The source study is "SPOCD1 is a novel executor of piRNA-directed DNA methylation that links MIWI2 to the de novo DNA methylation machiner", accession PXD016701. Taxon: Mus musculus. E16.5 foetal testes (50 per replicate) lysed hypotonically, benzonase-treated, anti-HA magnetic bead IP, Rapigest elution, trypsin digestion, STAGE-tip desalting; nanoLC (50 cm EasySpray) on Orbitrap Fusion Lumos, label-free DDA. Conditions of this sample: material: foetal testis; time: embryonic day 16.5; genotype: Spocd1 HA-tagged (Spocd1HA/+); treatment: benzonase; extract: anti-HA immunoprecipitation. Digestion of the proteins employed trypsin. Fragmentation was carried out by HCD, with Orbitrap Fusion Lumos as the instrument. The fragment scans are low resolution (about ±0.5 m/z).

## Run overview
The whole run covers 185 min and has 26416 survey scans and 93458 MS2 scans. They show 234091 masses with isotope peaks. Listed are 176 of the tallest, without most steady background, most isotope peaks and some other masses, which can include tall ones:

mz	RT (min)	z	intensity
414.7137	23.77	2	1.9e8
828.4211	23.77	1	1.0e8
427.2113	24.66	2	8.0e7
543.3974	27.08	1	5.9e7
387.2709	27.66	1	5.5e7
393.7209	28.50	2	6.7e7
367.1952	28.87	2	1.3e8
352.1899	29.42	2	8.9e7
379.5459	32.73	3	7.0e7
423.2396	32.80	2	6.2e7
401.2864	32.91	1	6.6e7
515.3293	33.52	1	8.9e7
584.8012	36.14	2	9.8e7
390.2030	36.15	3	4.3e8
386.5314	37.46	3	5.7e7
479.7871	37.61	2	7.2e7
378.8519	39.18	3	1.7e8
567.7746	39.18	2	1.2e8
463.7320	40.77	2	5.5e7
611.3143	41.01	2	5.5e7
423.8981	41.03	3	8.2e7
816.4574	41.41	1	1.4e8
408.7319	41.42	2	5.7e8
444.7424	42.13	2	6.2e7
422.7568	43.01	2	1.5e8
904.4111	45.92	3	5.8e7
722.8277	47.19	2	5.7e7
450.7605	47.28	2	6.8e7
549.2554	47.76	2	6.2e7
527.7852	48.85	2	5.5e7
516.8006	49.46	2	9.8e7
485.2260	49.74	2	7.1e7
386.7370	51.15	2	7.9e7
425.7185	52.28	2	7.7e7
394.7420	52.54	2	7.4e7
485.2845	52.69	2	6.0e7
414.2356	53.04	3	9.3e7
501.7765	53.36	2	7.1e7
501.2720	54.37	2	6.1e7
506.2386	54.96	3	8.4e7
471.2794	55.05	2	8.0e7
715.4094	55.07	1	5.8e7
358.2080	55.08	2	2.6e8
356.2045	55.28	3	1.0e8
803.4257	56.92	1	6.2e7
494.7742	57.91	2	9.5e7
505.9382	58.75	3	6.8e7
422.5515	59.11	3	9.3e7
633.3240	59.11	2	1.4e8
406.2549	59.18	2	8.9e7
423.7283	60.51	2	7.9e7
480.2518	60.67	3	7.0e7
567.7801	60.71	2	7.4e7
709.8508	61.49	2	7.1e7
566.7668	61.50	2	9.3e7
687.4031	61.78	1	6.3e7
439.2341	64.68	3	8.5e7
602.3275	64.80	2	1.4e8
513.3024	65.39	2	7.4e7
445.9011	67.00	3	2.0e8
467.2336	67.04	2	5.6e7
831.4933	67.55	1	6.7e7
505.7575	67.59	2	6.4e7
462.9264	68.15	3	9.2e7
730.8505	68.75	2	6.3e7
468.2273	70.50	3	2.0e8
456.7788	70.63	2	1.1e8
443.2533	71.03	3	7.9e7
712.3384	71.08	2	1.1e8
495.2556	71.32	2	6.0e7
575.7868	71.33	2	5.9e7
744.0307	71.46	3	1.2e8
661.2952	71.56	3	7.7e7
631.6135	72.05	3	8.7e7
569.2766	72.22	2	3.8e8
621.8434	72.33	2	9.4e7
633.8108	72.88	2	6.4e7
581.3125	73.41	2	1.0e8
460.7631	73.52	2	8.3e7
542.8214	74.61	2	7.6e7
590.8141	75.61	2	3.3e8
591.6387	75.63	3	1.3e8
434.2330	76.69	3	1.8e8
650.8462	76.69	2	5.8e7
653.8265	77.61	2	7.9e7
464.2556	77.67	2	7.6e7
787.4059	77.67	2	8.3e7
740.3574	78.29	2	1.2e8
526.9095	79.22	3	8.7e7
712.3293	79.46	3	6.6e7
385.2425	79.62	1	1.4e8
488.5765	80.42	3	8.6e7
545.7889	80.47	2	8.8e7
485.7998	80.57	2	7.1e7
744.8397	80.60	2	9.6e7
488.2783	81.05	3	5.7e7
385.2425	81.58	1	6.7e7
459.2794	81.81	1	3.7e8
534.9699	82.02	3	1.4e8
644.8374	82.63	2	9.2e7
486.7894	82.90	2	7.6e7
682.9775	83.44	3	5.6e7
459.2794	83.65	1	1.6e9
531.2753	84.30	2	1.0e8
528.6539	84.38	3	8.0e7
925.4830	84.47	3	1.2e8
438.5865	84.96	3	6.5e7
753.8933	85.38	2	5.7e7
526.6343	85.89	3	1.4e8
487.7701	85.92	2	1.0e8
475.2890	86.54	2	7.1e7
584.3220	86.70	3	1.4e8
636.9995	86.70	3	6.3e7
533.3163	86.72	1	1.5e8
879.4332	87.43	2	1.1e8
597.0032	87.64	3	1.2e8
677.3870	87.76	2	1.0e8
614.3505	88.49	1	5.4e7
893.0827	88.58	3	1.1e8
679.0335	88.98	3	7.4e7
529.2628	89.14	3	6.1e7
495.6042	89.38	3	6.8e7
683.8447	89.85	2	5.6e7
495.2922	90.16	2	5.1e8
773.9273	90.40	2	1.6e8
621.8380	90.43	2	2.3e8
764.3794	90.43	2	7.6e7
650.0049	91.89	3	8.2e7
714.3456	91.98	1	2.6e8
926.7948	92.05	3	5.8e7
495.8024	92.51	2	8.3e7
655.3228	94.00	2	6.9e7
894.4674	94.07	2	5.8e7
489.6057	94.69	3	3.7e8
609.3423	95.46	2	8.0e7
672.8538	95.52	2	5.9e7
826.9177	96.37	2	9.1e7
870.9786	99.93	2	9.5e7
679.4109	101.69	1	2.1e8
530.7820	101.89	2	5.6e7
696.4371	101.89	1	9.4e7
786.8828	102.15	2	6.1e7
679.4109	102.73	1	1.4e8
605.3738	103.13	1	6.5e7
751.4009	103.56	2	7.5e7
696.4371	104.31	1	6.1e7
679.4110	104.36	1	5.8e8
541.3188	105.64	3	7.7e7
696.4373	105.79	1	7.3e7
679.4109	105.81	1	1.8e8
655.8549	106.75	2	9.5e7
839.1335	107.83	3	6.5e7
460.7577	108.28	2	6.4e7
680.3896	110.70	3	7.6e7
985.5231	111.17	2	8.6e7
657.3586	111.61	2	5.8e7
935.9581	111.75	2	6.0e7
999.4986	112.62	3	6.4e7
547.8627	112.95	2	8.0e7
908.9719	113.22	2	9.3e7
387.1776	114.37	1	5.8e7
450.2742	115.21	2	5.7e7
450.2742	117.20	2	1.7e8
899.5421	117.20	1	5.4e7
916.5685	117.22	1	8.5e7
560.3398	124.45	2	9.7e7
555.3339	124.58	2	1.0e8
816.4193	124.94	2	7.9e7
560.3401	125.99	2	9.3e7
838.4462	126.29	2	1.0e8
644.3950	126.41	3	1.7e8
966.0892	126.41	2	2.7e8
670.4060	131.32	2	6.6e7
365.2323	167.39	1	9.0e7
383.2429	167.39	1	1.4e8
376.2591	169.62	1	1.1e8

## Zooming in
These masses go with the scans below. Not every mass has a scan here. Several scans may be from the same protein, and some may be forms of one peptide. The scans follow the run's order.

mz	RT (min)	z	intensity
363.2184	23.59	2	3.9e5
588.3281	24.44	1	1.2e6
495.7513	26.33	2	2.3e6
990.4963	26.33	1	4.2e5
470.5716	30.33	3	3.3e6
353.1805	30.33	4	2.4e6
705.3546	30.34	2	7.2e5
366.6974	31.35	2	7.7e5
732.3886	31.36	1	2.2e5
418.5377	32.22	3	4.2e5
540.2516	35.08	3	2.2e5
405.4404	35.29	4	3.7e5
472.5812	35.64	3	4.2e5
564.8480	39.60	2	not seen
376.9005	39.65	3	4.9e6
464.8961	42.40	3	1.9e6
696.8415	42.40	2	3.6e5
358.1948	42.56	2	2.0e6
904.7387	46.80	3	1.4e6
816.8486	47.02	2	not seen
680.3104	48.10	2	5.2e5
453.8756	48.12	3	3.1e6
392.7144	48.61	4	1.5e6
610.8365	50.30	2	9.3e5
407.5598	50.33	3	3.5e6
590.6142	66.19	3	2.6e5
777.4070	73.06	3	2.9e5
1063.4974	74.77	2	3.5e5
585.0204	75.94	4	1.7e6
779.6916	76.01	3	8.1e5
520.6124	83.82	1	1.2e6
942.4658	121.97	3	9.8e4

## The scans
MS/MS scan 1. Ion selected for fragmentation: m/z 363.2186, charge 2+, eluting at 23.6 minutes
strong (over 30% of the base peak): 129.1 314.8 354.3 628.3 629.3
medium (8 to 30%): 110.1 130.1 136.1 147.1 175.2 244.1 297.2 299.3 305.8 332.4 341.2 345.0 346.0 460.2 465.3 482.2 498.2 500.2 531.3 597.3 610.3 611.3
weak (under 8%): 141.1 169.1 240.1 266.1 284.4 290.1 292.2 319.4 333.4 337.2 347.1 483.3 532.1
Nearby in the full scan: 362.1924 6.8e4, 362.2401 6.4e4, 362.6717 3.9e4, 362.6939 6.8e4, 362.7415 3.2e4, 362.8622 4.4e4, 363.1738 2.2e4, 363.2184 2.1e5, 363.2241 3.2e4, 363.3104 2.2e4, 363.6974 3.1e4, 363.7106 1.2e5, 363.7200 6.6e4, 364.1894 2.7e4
First choice: QPGAKPK
Assignment confidence: 0.90
Not ruled out: PPALATR (0.05)
More than one sequence is compatible with the scan.
Protein: Protein DOP1A (Dop1a, Q8BL99)
Matched peaks (top candidate): 129.1 (y1-H2O) | 147.1 (y1) | 244.1 (y2) | 266.1 (b3-NH3) | 299.3 (y6++) | 337.2 (b4-NH3) | 354.3 (p-H2O++) | 465.3 (b5-NH3) | 482.2 (b5) | 500.2 (y5) | 597.3 (y6)

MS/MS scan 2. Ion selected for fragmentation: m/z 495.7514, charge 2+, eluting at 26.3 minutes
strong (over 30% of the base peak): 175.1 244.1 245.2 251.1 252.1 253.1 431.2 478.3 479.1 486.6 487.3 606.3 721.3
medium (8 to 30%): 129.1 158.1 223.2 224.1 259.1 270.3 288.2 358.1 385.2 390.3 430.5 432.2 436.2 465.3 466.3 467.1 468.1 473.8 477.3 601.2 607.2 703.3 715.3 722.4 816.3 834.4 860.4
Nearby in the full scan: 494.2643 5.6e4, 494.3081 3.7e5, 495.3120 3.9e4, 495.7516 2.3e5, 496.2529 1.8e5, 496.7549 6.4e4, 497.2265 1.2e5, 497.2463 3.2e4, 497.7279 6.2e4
First choice: LRDSENTR
Assignment confidence: 0.98
Protein: E3 ubiquitin-protein ligase ZFP91 (Zfp91, Q62511)
Matched peaks: 158.1 (y1-NH3) | 175.1 (y1) | 252.1 (b2-H2O) | 259.1 (y2-NH3) | 270.3 (b2) | 385.2 (b3) | 390.3 (y3) | 486.6 (p-H2O++) | 601.2 (b5) | 606.3 (y5) | 607.2 (y5 isotope) | 703.3 (y6-H2O) | 715.3 (b6) | 721.3 (y6) | 722.4 (y6 isotope) | 816.3 (b7) | 860.4 (y7-NH3)

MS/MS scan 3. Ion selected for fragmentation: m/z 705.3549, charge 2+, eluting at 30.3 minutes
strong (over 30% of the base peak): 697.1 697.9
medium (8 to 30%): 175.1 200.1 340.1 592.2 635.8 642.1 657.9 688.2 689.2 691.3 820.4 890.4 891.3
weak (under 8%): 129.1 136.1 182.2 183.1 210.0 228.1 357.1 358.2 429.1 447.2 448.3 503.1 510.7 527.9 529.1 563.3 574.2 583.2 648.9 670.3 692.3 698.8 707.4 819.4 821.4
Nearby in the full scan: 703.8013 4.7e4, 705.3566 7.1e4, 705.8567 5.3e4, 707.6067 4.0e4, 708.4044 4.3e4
First choice: QVEYAKEDGSKR
Assignment confidence: 0.99
Protein: Spindlin-1 (Spin1, Q61142)
Matched peaks: 136.1 (immonium Y) | 175.1 (y1) | 200.1 (a2) | 210.0 (b2-H2O) | 228.1 (b2) | 340.1 (b3-NH3) | 357.1 (b3) | 447.2 (y4) | 503.1 (b4-NH3) | 563.3 (a5) | 574.2 (b5-NH3) | 592.2 (y10++) | 691.3 (y6) | 819.4 (y7) | 820.4 (a7) | 890.4 (y8)

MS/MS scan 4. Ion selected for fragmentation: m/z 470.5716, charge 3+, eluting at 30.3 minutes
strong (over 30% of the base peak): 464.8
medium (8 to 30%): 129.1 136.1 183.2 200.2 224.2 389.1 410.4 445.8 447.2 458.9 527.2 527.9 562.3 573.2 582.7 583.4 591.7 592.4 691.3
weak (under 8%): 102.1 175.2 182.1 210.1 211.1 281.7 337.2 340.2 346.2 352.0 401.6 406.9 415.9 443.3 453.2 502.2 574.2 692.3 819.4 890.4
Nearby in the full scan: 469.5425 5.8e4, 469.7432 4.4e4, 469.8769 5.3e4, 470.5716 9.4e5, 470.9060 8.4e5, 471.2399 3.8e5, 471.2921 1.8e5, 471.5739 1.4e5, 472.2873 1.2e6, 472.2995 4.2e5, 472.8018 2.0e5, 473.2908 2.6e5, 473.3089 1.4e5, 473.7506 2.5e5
Same neutral mass as scan 3, in a different charge state and at about the same time. The peaks in common include scan 3's y1, y4, y6, y7, y8 and y10++.
First choice: QVEYAKEDGSKR
Assignment confidence: 0.99
Protein: Spindlin-1 (Spin1, Q61142)
Matched peaks: 136.1 (immonium Y) | 175.2 (y1) | 200.2 (a2) | 210.1 (b2-H2O) | 211.1 (b2-NH3) | 224.2 (y4++) | 281.7 (y5++) | 337.2 (y6-H2O++) | 340.2 (b3-NH3) | 346.2 (y6++) | 410.4 (y7++) | 445.8 (y8++) | 447.2 (y4) | 464.8 (p-H2O+++) | 527.2 (y9++) | 562.3 (y5) | 573.2 (b5-H2O) | 591.7 (y10++) | 691.3 (y6) | 692.3 (y6 isotope) | 819.4 (y7) | 890.4 (y8)

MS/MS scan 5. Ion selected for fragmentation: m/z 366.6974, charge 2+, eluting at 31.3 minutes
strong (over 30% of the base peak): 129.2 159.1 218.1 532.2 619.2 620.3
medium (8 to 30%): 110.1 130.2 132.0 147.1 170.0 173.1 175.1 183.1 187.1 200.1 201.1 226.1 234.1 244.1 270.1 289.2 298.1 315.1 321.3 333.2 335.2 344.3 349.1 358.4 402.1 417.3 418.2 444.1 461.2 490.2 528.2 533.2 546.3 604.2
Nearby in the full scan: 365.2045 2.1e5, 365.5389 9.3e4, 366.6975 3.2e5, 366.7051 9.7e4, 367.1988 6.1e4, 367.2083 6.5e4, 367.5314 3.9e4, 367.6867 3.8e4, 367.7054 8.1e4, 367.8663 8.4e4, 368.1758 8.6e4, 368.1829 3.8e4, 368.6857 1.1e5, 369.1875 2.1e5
First choice: EGGSLAAK
Assignment confidence: 0.85
Not ruled out: ATAAEAAK (0.10)
More than one sequence is compatible with the scan.
Protein: Chromatin-remodeling ATPase INO80 (Ino80, Q6ZPV2)
Matched peaks (top candidate): 129.2 (y1-H2O) | 147.1 (y1) | 159.1 (a2) | 187.1 (b2) | 200.1 (y2-H2O) | 201.1 (y2-NH3) | 218.1 (y2) | 226.1 (b3-H2O) | 244.1 (b3) | 289.2 (y3) | 402.1 (y4) | 444.1 (b5) | 546.3 (y6)

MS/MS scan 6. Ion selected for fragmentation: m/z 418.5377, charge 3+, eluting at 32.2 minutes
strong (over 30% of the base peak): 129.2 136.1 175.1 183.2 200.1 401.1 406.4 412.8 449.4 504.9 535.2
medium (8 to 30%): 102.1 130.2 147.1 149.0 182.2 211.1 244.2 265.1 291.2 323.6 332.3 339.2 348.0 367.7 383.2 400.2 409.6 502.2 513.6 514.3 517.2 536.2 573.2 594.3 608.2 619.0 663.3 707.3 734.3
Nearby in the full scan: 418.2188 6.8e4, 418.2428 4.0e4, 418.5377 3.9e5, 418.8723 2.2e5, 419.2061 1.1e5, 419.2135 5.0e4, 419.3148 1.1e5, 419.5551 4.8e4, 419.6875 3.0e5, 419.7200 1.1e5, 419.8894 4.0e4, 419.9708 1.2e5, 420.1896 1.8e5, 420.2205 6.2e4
Against scan 4, the neutral mass is about 156.10 Da lighter. Shifted by that mass, divided by the ion's charge: that scan's y4 to 291.2 (y3 here), y6 to 535.2 (y5 here), y7 to 663.3 (y6 here), y7++ to 332.3 (y6++ here), y8 to 734.3 (y7 here).
First choice: QVEYAKEDGSK
Assignment confidence: 0.99
Protein: Spindlin-1 (Spin1, Q61142)
Matched peaks: 129.2 (y1-H2O) | 136.1 (immonium Y) | 147.1 (y1) | 200.1 (a2) | 291.2 (y3) | 332.3 (y6++) | 339.2 (b3-H2O) | 367.7 (y7++) | 412.8 (p-H2O+++) | 449.4 (y8++) | 513.6 (y9++) | 517.2 (y5-H2O) | 535.2 (y5) | 536.2 (y5 isotope) | 573.2 (b5-H2O) | 663.3 (y6) | 734.3 (y7)

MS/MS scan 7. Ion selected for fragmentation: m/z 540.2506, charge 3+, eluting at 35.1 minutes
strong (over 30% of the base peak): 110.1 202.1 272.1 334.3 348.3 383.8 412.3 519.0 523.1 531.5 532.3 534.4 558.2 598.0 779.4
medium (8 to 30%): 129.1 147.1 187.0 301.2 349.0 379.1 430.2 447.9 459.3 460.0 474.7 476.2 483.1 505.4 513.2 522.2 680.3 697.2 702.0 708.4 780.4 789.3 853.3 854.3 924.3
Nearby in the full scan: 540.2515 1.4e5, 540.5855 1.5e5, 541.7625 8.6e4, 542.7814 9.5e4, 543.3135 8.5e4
First choice: SRADAGHAGVSANM(ox)MK
Assignment confidence: 0.50
Not ruled out: SRADAGHAGVSANMM(ox)K (0.50)
The doubt is over which residue is modified.
Protein: Spindlin-1 (Spin1, Q61142)
Matched peaks (top candidate): 110.1 (immonium H) | 129.1 (y1-H2O) | 147.1 (y1) | 348.3 (b7++) | 383.8 (b8++) | 412.3 (b9++) | 430.2 (b4) | 447.9 (b14+++) | 459.3 (y14+++) | 483.1 (b5-H2O) | 505.4 (b11++) | 522.2 (y4-NH3 or y10-H2O++) | 531.5 (y10++) | 534.4 (p-H2O+++) | 558.2 (b6) | 598.0 (b13++) | 680.3 (y6-NH3) | 697.2 (y6) | 853.3 (y8) | 854.3 (y8 isotope) | 924.3 (y9)

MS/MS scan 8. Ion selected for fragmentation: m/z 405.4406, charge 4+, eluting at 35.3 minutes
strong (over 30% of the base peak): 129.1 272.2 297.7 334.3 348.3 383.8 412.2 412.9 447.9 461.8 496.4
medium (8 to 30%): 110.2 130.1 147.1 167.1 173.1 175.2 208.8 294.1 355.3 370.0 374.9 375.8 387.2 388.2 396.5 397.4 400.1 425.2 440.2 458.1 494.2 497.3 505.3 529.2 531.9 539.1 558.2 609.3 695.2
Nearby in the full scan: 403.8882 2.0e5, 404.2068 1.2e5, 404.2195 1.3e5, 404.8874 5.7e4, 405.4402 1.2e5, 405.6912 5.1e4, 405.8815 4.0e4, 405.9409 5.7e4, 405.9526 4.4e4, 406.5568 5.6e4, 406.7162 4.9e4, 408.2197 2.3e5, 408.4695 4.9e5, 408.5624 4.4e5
First choice: SRADAGHAGVSANMM(ox)K
Assignment confidence: 0.85
Not ruled out: SRADAGHAGVSANM(ox)MK (0.10)
The doubt is over which residue is modified.
Protein: Spindlin-1 (Spin1, Q61142)
Matched peaks (top candidate): 110.2 (immonium H) | 129.1 (y1-H2O) | 147.1 (y1) | 294.1 (y2) | 348.3 (b7++) | 374.9 (b8-H2O++) | 383.8 (b8++) | 412.2 (b9++) | 425.2 (y3) | 461.8 (b10++) | 496.4 (b11-H2O++) | 505.3 (b11++) | 539.1 (y4) | 558.2 (b6) | 695.2 (b7)

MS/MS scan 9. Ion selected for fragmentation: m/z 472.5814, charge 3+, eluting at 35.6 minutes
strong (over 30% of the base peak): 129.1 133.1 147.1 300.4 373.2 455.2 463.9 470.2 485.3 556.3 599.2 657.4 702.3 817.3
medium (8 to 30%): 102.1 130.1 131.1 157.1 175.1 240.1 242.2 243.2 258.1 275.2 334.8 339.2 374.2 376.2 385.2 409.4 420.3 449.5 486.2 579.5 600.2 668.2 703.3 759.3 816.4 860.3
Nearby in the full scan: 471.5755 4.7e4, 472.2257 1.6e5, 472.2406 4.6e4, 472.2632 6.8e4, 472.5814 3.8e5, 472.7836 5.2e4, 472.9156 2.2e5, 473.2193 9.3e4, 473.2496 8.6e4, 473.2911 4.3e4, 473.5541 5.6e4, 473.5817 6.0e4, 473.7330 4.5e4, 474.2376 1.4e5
First choice: RTDPEC(cam)TAPLKK
Assignment confidence: 0.99
Protein: Cap-specific mRNA (nucleoside-2'-O-)-methyltransferase 1 (Cmtr1, Q9DBC3)
Matched peaks: 129.1 (a1 or y1-H2O) | 147.1 (y1) | 240.1 (b2-H2O) | 243.2 (y4++) | 258.1 (b2) | 275.2 (y2) | 300.4 (b5++) | 373.2 (b3) | 374.2 (b3 isotope) | 409.4 (y7++) | 470.2 (b4) | 485.3 (y4) | 486.2 (y4 isotope) | 556.3 (y5) | 599.2 (b5) | 600.2 (b5 isotope) | 657.4 (y6) | 759.3 (b6) | 817.3 (y7) | 860.3 (b7)

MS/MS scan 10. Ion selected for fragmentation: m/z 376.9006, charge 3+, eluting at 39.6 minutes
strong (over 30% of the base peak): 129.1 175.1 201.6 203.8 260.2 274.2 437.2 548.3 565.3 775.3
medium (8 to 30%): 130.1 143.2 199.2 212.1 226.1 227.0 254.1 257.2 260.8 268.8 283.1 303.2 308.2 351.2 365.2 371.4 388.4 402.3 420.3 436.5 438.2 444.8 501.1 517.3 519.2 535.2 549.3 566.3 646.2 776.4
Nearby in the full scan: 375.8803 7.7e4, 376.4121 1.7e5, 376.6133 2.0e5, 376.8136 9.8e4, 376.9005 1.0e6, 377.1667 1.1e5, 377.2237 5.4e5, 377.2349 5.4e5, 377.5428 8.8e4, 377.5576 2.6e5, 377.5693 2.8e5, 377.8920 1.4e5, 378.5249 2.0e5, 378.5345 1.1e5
First choice: KKPPIQYVR
Assignment confidence: 0.99
Protein: E3 ubiquitin-protein ligase ZFP91 (Zfp91, Q62511)
Matched peaks: 129.1 (b2++) | 175.1 (y1) | 226.1 (b4++) | 257.2 (b2) | 274.2 (y2) | 283.1 (y4++ or b5++) | 388.4 (y6++) | 437.2 (y3) | 438.2 (y3 isotope) | 565.3 (y4) | 566.3 (y4 isotope) | 775.3 (y6) | 776.4 (y6 isotope)

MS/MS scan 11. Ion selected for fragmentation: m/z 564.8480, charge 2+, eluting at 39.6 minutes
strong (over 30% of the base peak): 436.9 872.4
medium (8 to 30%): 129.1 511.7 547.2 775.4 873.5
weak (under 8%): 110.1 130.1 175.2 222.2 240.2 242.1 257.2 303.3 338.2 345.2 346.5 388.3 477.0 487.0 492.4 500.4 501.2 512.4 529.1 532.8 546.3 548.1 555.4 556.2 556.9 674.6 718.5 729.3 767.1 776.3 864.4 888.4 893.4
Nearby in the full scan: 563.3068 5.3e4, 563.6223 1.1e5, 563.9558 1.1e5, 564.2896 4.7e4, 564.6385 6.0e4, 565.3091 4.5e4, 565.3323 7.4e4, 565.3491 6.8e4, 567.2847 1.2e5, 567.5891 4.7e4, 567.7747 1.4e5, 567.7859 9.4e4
Same neutral mass as scan 10, at another charge and at about the same time. The peaks in common include scan 10's y1, y6 and y6++.
First choice: KKPPIQYVR
Assignment confidence: 0.99
Protein: E3 ubiquitin-protein ligase ZFP91 (Zfp91, Q62511)
Matched peaks: 175.2 (y1) | 240.2 (b2-NH3) | 388.3 (y6++) | 436.9 (y7++) | 546.3 (b5-H2O) | 547.2 (b5-NH3 or y4-H2O) | 775.4 (y6) | 776.3 (y6 isotope) | 872.4 (y7) | 873.5 (y7 isotope)

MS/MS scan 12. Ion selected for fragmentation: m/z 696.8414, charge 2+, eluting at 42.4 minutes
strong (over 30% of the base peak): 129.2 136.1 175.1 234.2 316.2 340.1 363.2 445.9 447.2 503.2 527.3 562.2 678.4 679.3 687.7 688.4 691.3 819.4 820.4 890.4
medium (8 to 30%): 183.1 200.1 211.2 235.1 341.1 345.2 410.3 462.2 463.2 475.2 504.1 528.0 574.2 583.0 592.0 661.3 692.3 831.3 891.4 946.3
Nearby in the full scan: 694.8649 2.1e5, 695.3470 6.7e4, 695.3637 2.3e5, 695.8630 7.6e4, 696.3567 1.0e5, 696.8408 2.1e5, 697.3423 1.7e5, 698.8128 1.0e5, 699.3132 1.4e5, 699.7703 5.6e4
Relative to scan 4, the neutral mass is about 17.02 Da lighter. Recurring here: that scan's y5, y6, y7, y7++, y8, y8++, y9++ and y10++.
First choice: (pyro)-QVEYAKEDGSKR
Assignment confidence: 0.99
Protein: Spindlin-1 (Spin1, Q61142)
Matched peaks: 136.1 (immonium Y) | 175.1 (y1) | 183.1 (a2) | 211.2 (b2) | 340.1 (b3) | 410.3 (y7++) | 445.9 (y8++) | 447.2 (y4) | 475.2 (a4) | 503.2 (b4) | 504.1 (b4 isotope) | 527.3 (y9++) | 562.2 (y5) | 574.2 (b5) | 592.0 (y10++) | 687.7 (p-H2O++) | 691.3 (y6) | 692.3 (y6 isotope) | 819.4 (y7) | 820.4 (y7 isotope) | 831.3 (b7) | 890.4 (y8) | 891.4 (y8 isotope) | 946.3 (b8)

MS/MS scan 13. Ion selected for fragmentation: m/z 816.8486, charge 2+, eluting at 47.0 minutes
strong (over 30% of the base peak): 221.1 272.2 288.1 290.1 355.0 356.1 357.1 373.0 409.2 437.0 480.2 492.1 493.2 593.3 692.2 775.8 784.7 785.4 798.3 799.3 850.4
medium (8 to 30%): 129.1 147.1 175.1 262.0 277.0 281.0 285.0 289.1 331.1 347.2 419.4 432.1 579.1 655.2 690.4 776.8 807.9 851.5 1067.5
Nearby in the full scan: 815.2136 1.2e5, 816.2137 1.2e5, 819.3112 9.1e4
First choice: C(cam)EM(ox)EGC(cam)GTVLAHPR
Assignment confidence: 0.99
Protein: E3 ubiquitin-protein ligase ZFP91 (Zfp91, Q62511)
Matched peaks: 175.1 (y1) | 262.0 (a2) | 272.2 (y2) | 290.1 (b2) | 409.2 (y3) | 437.0 (b3) | 480.2 (y4) | 593.3 (y5) | 692.2 (y6) | 807.9 (p-H2O++) | 850.4 (y8) | 851.5 (y8 isotope) | 1067.5 (y10)

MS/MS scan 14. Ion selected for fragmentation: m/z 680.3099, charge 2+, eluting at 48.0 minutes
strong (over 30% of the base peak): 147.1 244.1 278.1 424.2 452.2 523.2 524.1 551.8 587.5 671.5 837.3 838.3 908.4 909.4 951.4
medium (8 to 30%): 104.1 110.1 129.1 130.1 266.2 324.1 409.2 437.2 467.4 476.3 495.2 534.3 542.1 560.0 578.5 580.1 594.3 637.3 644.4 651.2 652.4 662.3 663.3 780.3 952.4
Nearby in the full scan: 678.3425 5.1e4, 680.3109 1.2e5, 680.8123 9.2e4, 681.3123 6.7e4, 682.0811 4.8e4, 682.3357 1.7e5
First choice: ADAGHAGVSANMMK
Assignment confidence: 0.99
Protein: Spindlin-1 (Spin1, Q61142)
Matched peaks: 104.1 (immonium M) | 110.1 (immonium H) | 129.1 (y1-H2O) | 147.1 (y1) | 278.1 (y2) | 409.2 (y3) | 424.2 (a5) | 452.2 (b5) | 476.3 (b11++) | 495.2 (a6) | 523.2 (y4 or b6) | 551.8 (y11++) | 580.1 (b7) | 587.5 (y12++) | 594.3 (y5) | 671.5 (p-H2O++) | 780.3 (y7) | 837.3 (y8) | 838.3 (y8 isotope) | 908.4 (y9) | 909.4 (y9 isotope) | 951.4 (b11) | 952.4 (b11 isotope)

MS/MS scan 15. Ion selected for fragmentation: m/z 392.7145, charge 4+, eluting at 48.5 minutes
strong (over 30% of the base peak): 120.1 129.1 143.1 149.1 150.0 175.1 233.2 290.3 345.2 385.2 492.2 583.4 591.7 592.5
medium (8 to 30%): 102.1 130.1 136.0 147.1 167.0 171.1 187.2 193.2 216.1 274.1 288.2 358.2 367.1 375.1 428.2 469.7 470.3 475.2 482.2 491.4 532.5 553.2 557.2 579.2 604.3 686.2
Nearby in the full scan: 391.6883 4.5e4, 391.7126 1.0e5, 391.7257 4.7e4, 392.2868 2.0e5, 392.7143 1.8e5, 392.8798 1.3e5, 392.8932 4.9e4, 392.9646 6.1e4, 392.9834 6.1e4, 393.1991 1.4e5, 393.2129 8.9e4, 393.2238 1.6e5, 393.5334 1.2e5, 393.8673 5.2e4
First choice: AVSKPSRPDMNPIR
Assignment confidence: 0.90
Protein: Cap-specific mRNA (nucleoside-2'-O-)-methyltransferase 1 (Cmtr1, Q9DBC3)
Matched peaks: 143.1 (a2) | 171.1 (b2) | 175.1 (y1) | 193.2 (y3++) | 288.2 (y2) | 367.1 (y3-H2O) | 385.2 (y3) | 469.7 (b9++) | 553.2 (b6-NH3) | 591.7 (y10++) | 592.5 (b11++)

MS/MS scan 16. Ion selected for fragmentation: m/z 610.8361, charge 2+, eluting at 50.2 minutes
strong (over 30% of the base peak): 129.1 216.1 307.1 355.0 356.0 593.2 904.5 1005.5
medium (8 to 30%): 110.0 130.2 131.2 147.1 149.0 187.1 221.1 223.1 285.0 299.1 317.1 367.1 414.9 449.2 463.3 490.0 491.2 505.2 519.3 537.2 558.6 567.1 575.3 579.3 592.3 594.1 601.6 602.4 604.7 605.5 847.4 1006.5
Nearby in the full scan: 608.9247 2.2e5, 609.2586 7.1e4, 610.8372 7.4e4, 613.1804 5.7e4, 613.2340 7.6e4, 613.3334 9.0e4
First choice: SKTGSLQLVC(cam)K
Assignment confidence: 0.99
Protein: E3 ubiquitin-protein ligase ZFP91 (Zfp91, Q62511)
Matched peaks: 129.1 (y1-H2O) | 147.1 (y1) | 216.1 (b2) | 299.1 (b3-H2O) | 307.1 (y2) | 317.1 (b3) | 519.3 (y4) | 601.6 (p-H2O++) | 847.4 (y7) | 904.5 (y8) | 1005.5 (y9) | 1006.5 (y9 isotope)

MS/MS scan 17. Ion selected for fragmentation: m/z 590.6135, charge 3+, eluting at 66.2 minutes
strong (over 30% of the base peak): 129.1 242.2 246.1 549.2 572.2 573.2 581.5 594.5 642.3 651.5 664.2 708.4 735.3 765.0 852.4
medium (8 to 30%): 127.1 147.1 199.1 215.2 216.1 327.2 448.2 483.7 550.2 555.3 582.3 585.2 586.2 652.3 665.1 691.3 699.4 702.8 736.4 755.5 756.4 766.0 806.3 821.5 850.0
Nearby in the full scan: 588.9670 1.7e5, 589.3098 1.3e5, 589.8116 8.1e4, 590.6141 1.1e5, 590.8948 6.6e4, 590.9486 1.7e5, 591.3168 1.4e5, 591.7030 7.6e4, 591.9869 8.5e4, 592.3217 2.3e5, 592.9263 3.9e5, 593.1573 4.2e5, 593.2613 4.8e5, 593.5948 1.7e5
First choice: AGLLLDHEDAADTSDAR
Assignment confidence: 0.99
Protein: Pericentrin (Pcnt, P48725)
Matched peaks: 129.1 (b2) | 242.2 (b3) | 246.1 (y2) | 327.2 (a4) | 448.2 (y4) | 549.2 (y5) | 594.5 (y11++) | 664.2 (y6) | 665.1 (y6 isotope) | 699.4 (y13-H2O++) | 708.4 (y13++) | 735.3 (y7) | 736.4 (y7 isotope) | 765.0 (y14++) | 806.3 (y8) | 821.5 (y15++) | 850.0 (y16++)

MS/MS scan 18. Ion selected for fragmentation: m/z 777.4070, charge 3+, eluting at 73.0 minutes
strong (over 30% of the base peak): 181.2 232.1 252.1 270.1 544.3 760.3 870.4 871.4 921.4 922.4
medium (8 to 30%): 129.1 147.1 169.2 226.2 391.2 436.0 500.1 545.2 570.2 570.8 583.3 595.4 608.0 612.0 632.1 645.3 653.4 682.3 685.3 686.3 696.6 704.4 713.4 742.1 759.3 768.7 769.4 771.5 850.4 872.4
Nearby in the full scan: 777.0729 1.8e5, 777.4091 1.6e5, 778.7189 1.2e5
First choice: VPSAPTEPAAPATPTAPQTPTAQK with an M+1 precursor
Assignment confidence: 0.90
Protein: Protein NYNRIN (Nynrin, Q5DTZ0)
Matched peaks: 147.1 (y1) | 544.3 (y5) | 570.2 (y11++) | 612.0 (y12-H2O++) | 645.3 (y6) | 682.3 (b7) | 850.4 (b9) | 870.4 (y8) | 871.4 (y8 isotope) | 921.4 (b10)

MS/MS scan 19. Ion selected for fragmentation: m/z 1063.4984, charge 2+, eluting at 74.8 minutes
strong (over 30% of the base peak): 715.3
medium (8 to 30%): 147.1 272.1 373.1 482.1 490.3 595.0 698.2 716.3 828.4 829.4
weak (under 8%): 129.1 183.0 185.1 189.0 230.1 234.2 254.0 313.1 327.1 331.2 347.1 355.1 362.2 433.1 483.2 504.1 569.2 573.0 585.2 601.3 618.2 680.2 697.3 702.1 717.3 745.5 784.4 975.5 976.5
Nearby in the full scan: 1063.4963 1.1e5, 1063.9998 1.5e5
First choice: STTTQTEADESFLPQGAQSK
Assignment confidence: 0.99
Protein: Protein FAM83D (Fam83d, Q9D7I8)
Matched peaks: 129.1 (y1-H2O) | 147.1 (y1) | 189.0 (b2) | 234.2 (y2) | 272.1 (b3-H2O) | 362.2 (y3) | 373.1 (b4-H2O) | 433.1 (y4) | 490.3 (y5) | 601.3 (y6-NH3) | 618.2 (y6) | 697.3 (y7-H2O) | 698.2 (y7-NH3) | 715.3 (y7) | 716.3 (y7 isotope) | 828.4 (y8) | 829.4 (y8 isotope) | 975.5 (y9)

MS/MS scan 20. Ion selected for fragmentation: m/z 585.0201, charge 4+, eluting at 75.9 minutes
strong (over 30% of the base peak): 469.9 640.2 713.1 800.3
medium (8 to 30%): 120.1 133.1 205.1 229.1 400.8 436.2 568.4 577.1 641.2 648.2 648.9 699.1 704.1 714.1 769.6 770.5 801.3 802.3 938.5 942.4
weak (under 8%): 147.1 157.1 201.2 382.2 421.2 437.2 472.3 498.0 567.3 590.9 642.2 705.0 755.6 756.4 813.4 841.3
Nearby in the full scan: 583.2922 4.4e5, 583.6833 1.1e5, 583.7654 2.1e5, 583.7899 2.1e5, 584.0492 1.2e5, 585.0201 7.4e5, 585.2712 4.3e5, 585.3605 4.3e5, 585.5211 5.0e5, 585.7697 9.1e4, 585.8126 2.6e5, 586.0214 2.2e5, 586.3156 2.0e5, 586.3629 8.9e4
First choice: MIHTGEKPLQC(cam)EIC(cam)GFTC(cam)R
Assignment confidence: 0.90
Protein: E3 ubiquitin-protein ligase ZFP91 (Zfp91, Q62511)
Matched peaks: 120.1 (immonium F) | 157.1 (y1-H2O) | 382.2 (b3) | 400.8 (y6++) | 436.2 (y3) | 437.2 (y3 isotope) | 568.4 (b10++) | 640.2 (y5) | 641.2 (y5 isotope) | 648.2 (b11++) | 704.1 (b12-H2O++) | 713.1 (b12++) | 769.6 (b13++) | 800.3 (y6) | 801.3 (y6 isotope) | 942.4 (b16-H2O++)

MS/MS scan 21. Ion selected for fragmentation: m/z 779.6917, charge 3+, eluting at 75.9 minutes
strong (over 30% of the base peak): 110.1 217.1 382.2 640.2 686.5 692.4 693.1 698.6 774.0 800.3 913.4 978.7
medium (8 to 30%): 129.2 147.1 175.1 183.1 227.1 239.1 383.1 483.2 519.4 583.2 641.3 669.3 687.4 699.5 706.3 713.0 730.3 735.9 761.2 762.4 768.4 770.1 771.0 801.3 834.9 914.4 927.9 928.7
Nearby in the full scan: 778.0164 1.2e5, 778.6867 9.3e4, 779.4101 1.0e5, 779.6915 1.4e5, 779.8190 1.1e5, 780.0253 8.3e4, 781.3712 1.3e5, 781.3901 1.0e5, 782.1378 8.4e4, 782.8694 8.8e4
Same neutral mass as scan 20, in a different charge state and at about the same time. Shared peaks include that scan's b3, b12++, y5 and y6.
First choice: MIHTGEKPLQC(cam)EIC(cam)GFTC(cam)R
Assignment confidence: 0.99
Protein: E3 ubiquitin-protein ligase ZFP91 (Zfp91, Q62511)
Matched peaks: 110.1 (immonium H) | 175.1 (y1) | 217.1 (a2) | 227.1 (b2-H2O) | 382.2 (b3) | 383.1 (b3 isotope) | 483.2 (b4) | 583.2 (y4) | 640.2 (y5) | 641.3 (y5 isotope) | 669.3 (b6) | 698.6 (y17+++) | 713.0 (b12++) | 771.0 (y12++) | 774.0 (p-H2O+++) | 800.3 (y6) | 801.3 (y6 isotope) | 834.9 (y13++) | 913.4 (y7) | 914.4 (y7 isotope) | 927.9 (y15++) | 978.7 (y16++)

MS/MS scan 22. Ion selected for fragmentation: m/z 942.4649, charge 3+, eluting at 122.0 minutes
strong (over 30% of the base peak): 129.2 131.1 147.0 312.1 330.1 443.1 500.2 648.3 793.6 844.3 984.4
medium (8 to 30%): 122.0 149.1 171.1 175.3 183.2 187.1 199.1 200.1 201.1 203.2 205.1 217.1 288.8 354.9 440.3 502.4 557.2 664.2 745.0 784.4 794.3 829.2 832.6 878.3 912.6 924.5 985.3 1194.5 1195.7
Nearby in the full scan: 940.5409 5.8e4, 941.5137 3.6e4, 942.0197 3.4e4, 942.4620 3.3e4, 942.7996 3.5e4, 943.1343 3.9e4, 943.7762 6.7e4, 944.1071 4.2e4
First choice: (ac)-ASELGAGDDGSSTELAKPLYLQYLER
Assignment confidence: 0.90
Protein: Chromatin-remodeling ATPase INO80 (Ino80, Q6ZPV2)
Matched peaks: 201.1 (b2) | 312.1 (b3-H2O) | 330.1 (b3) | 354.9 (y5++) | 443.1 (b4) | 500.2 (b5) | 912.6 (y15++ or b19-H2O++) | 984.4 (y7) | 985.3 (y7 isotope) | 1194.5 (y9) | 1195.7 (y9 isotope)

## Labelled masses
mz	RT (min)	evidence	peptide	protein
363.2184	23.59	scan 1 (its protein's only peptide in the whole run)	QPGAKPK	Dop1a (rests on one peptide)
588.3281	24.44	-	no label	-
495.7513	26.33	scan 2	LRDSENTR	Zfp91
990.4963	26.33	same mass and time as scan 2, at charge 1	LRDSENTR	Zfp91
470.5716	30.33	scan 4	QVEYAKEDGSKR	Spin1
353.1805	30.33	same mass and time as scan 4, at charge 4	QVEYAKEDGSKR	Spin1
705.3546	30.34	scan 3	QVEYAKEDGSKR	Spin1
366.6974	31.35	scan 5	EGGSLAAK	Ino80
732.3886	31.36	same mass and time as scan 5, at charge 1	EGGSLAAK	Ino80
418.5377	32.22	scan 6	QVEYAKEDGSK	Spin1
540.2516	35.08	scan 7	SRADAGHAGVSANM(ox)MK (site uncertain)	Spin1
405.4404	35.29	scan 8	SRADAGHAGVSANMM(ox)K (site uncertain)	Spin1
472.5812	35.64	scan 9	RTDPEC(cam)TAPLKK	Cmtr1
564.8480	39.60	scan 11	KKPPIQYVR	Zfp91
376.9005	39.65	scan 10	KKPPIQYVR	Zfp91
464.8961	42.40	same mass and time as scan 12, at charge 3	(pyro)-QVEYAKEDGSKR	Spin1
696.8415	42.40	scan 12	(pyro)-QVEYAKEDGSKR	Spin1
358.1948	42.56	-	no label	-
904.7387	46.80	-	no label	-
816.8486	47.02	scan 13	C(cam)EM(ox)EGC(cam)GTVLAHPR	Zfp91
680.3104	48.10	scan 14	ADAGHAGVSANMMK	Spin1
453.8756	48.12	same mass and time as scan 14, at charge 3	ADAGHAGVSANMMK	Spin1
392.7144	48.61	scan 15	AVSKPSRPDMNPIR	Cmtr1
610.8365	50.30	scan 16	SKTGSLQLVC(cam)K	Zfp91
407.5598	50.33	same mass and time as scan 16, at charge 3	SKTGSLQLVC(cam)K	Zfp91
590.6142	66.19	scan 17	AGLLLDHEDAADTSDAR	Pcnt
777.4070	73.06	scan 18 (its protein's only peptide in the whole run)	VPSAPTEPAAPATPTAPQTPTAQK with an M+1 precursor	Nynrin (rests on one peptide)
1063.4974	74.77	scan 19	STTTQTEADESFLPQGAQSK	Fam83d
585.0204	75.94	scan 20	MIHTGEKPLQC(cam)EIC(cam)GFTC(cam)R	Zfp91
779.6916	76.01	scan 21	MIHTGEKPLQC(cam)EIC(cam)GFTC(cam)R	Zfp91
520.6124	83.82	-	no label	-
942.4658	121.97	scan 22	(ac)-ASELGAGDDGSSTELAKPLYLQYLER	Ino80

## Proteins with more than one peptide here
- Scans 2, 10, 11, 13, 16, 20 and 21: 5 peptides of E3 ubiquitin-protein ligase ZFP91 (Zfp91, Q62511). These scans cover residues 164-171, 175-185, 306-328 and 394-412 of its 572 residues.
- Scans 3, 4, 6, 7, 8, 12 and 14: 4 peptides of Spindlin-1 (Spin1, Q61142). These scans cover residues 13-28 and 217-228 of its 262 residues.
- Scans 5 and 22: 2 peptides of Chromatin-remodeling ATPase INO80 (Ino80, Q6ZPV2). These scans cover residues 2-27 and 1043-1050 of its 1559 residues.
- Scans 9 and 15: 2 peptides of Cap-specific mRNA (nucleoside-2'-O-)-methyltransferase 1 (Cmtr1, Q9DBC3). These scans cover residues 4-15 and 688-701 of its 837 residues.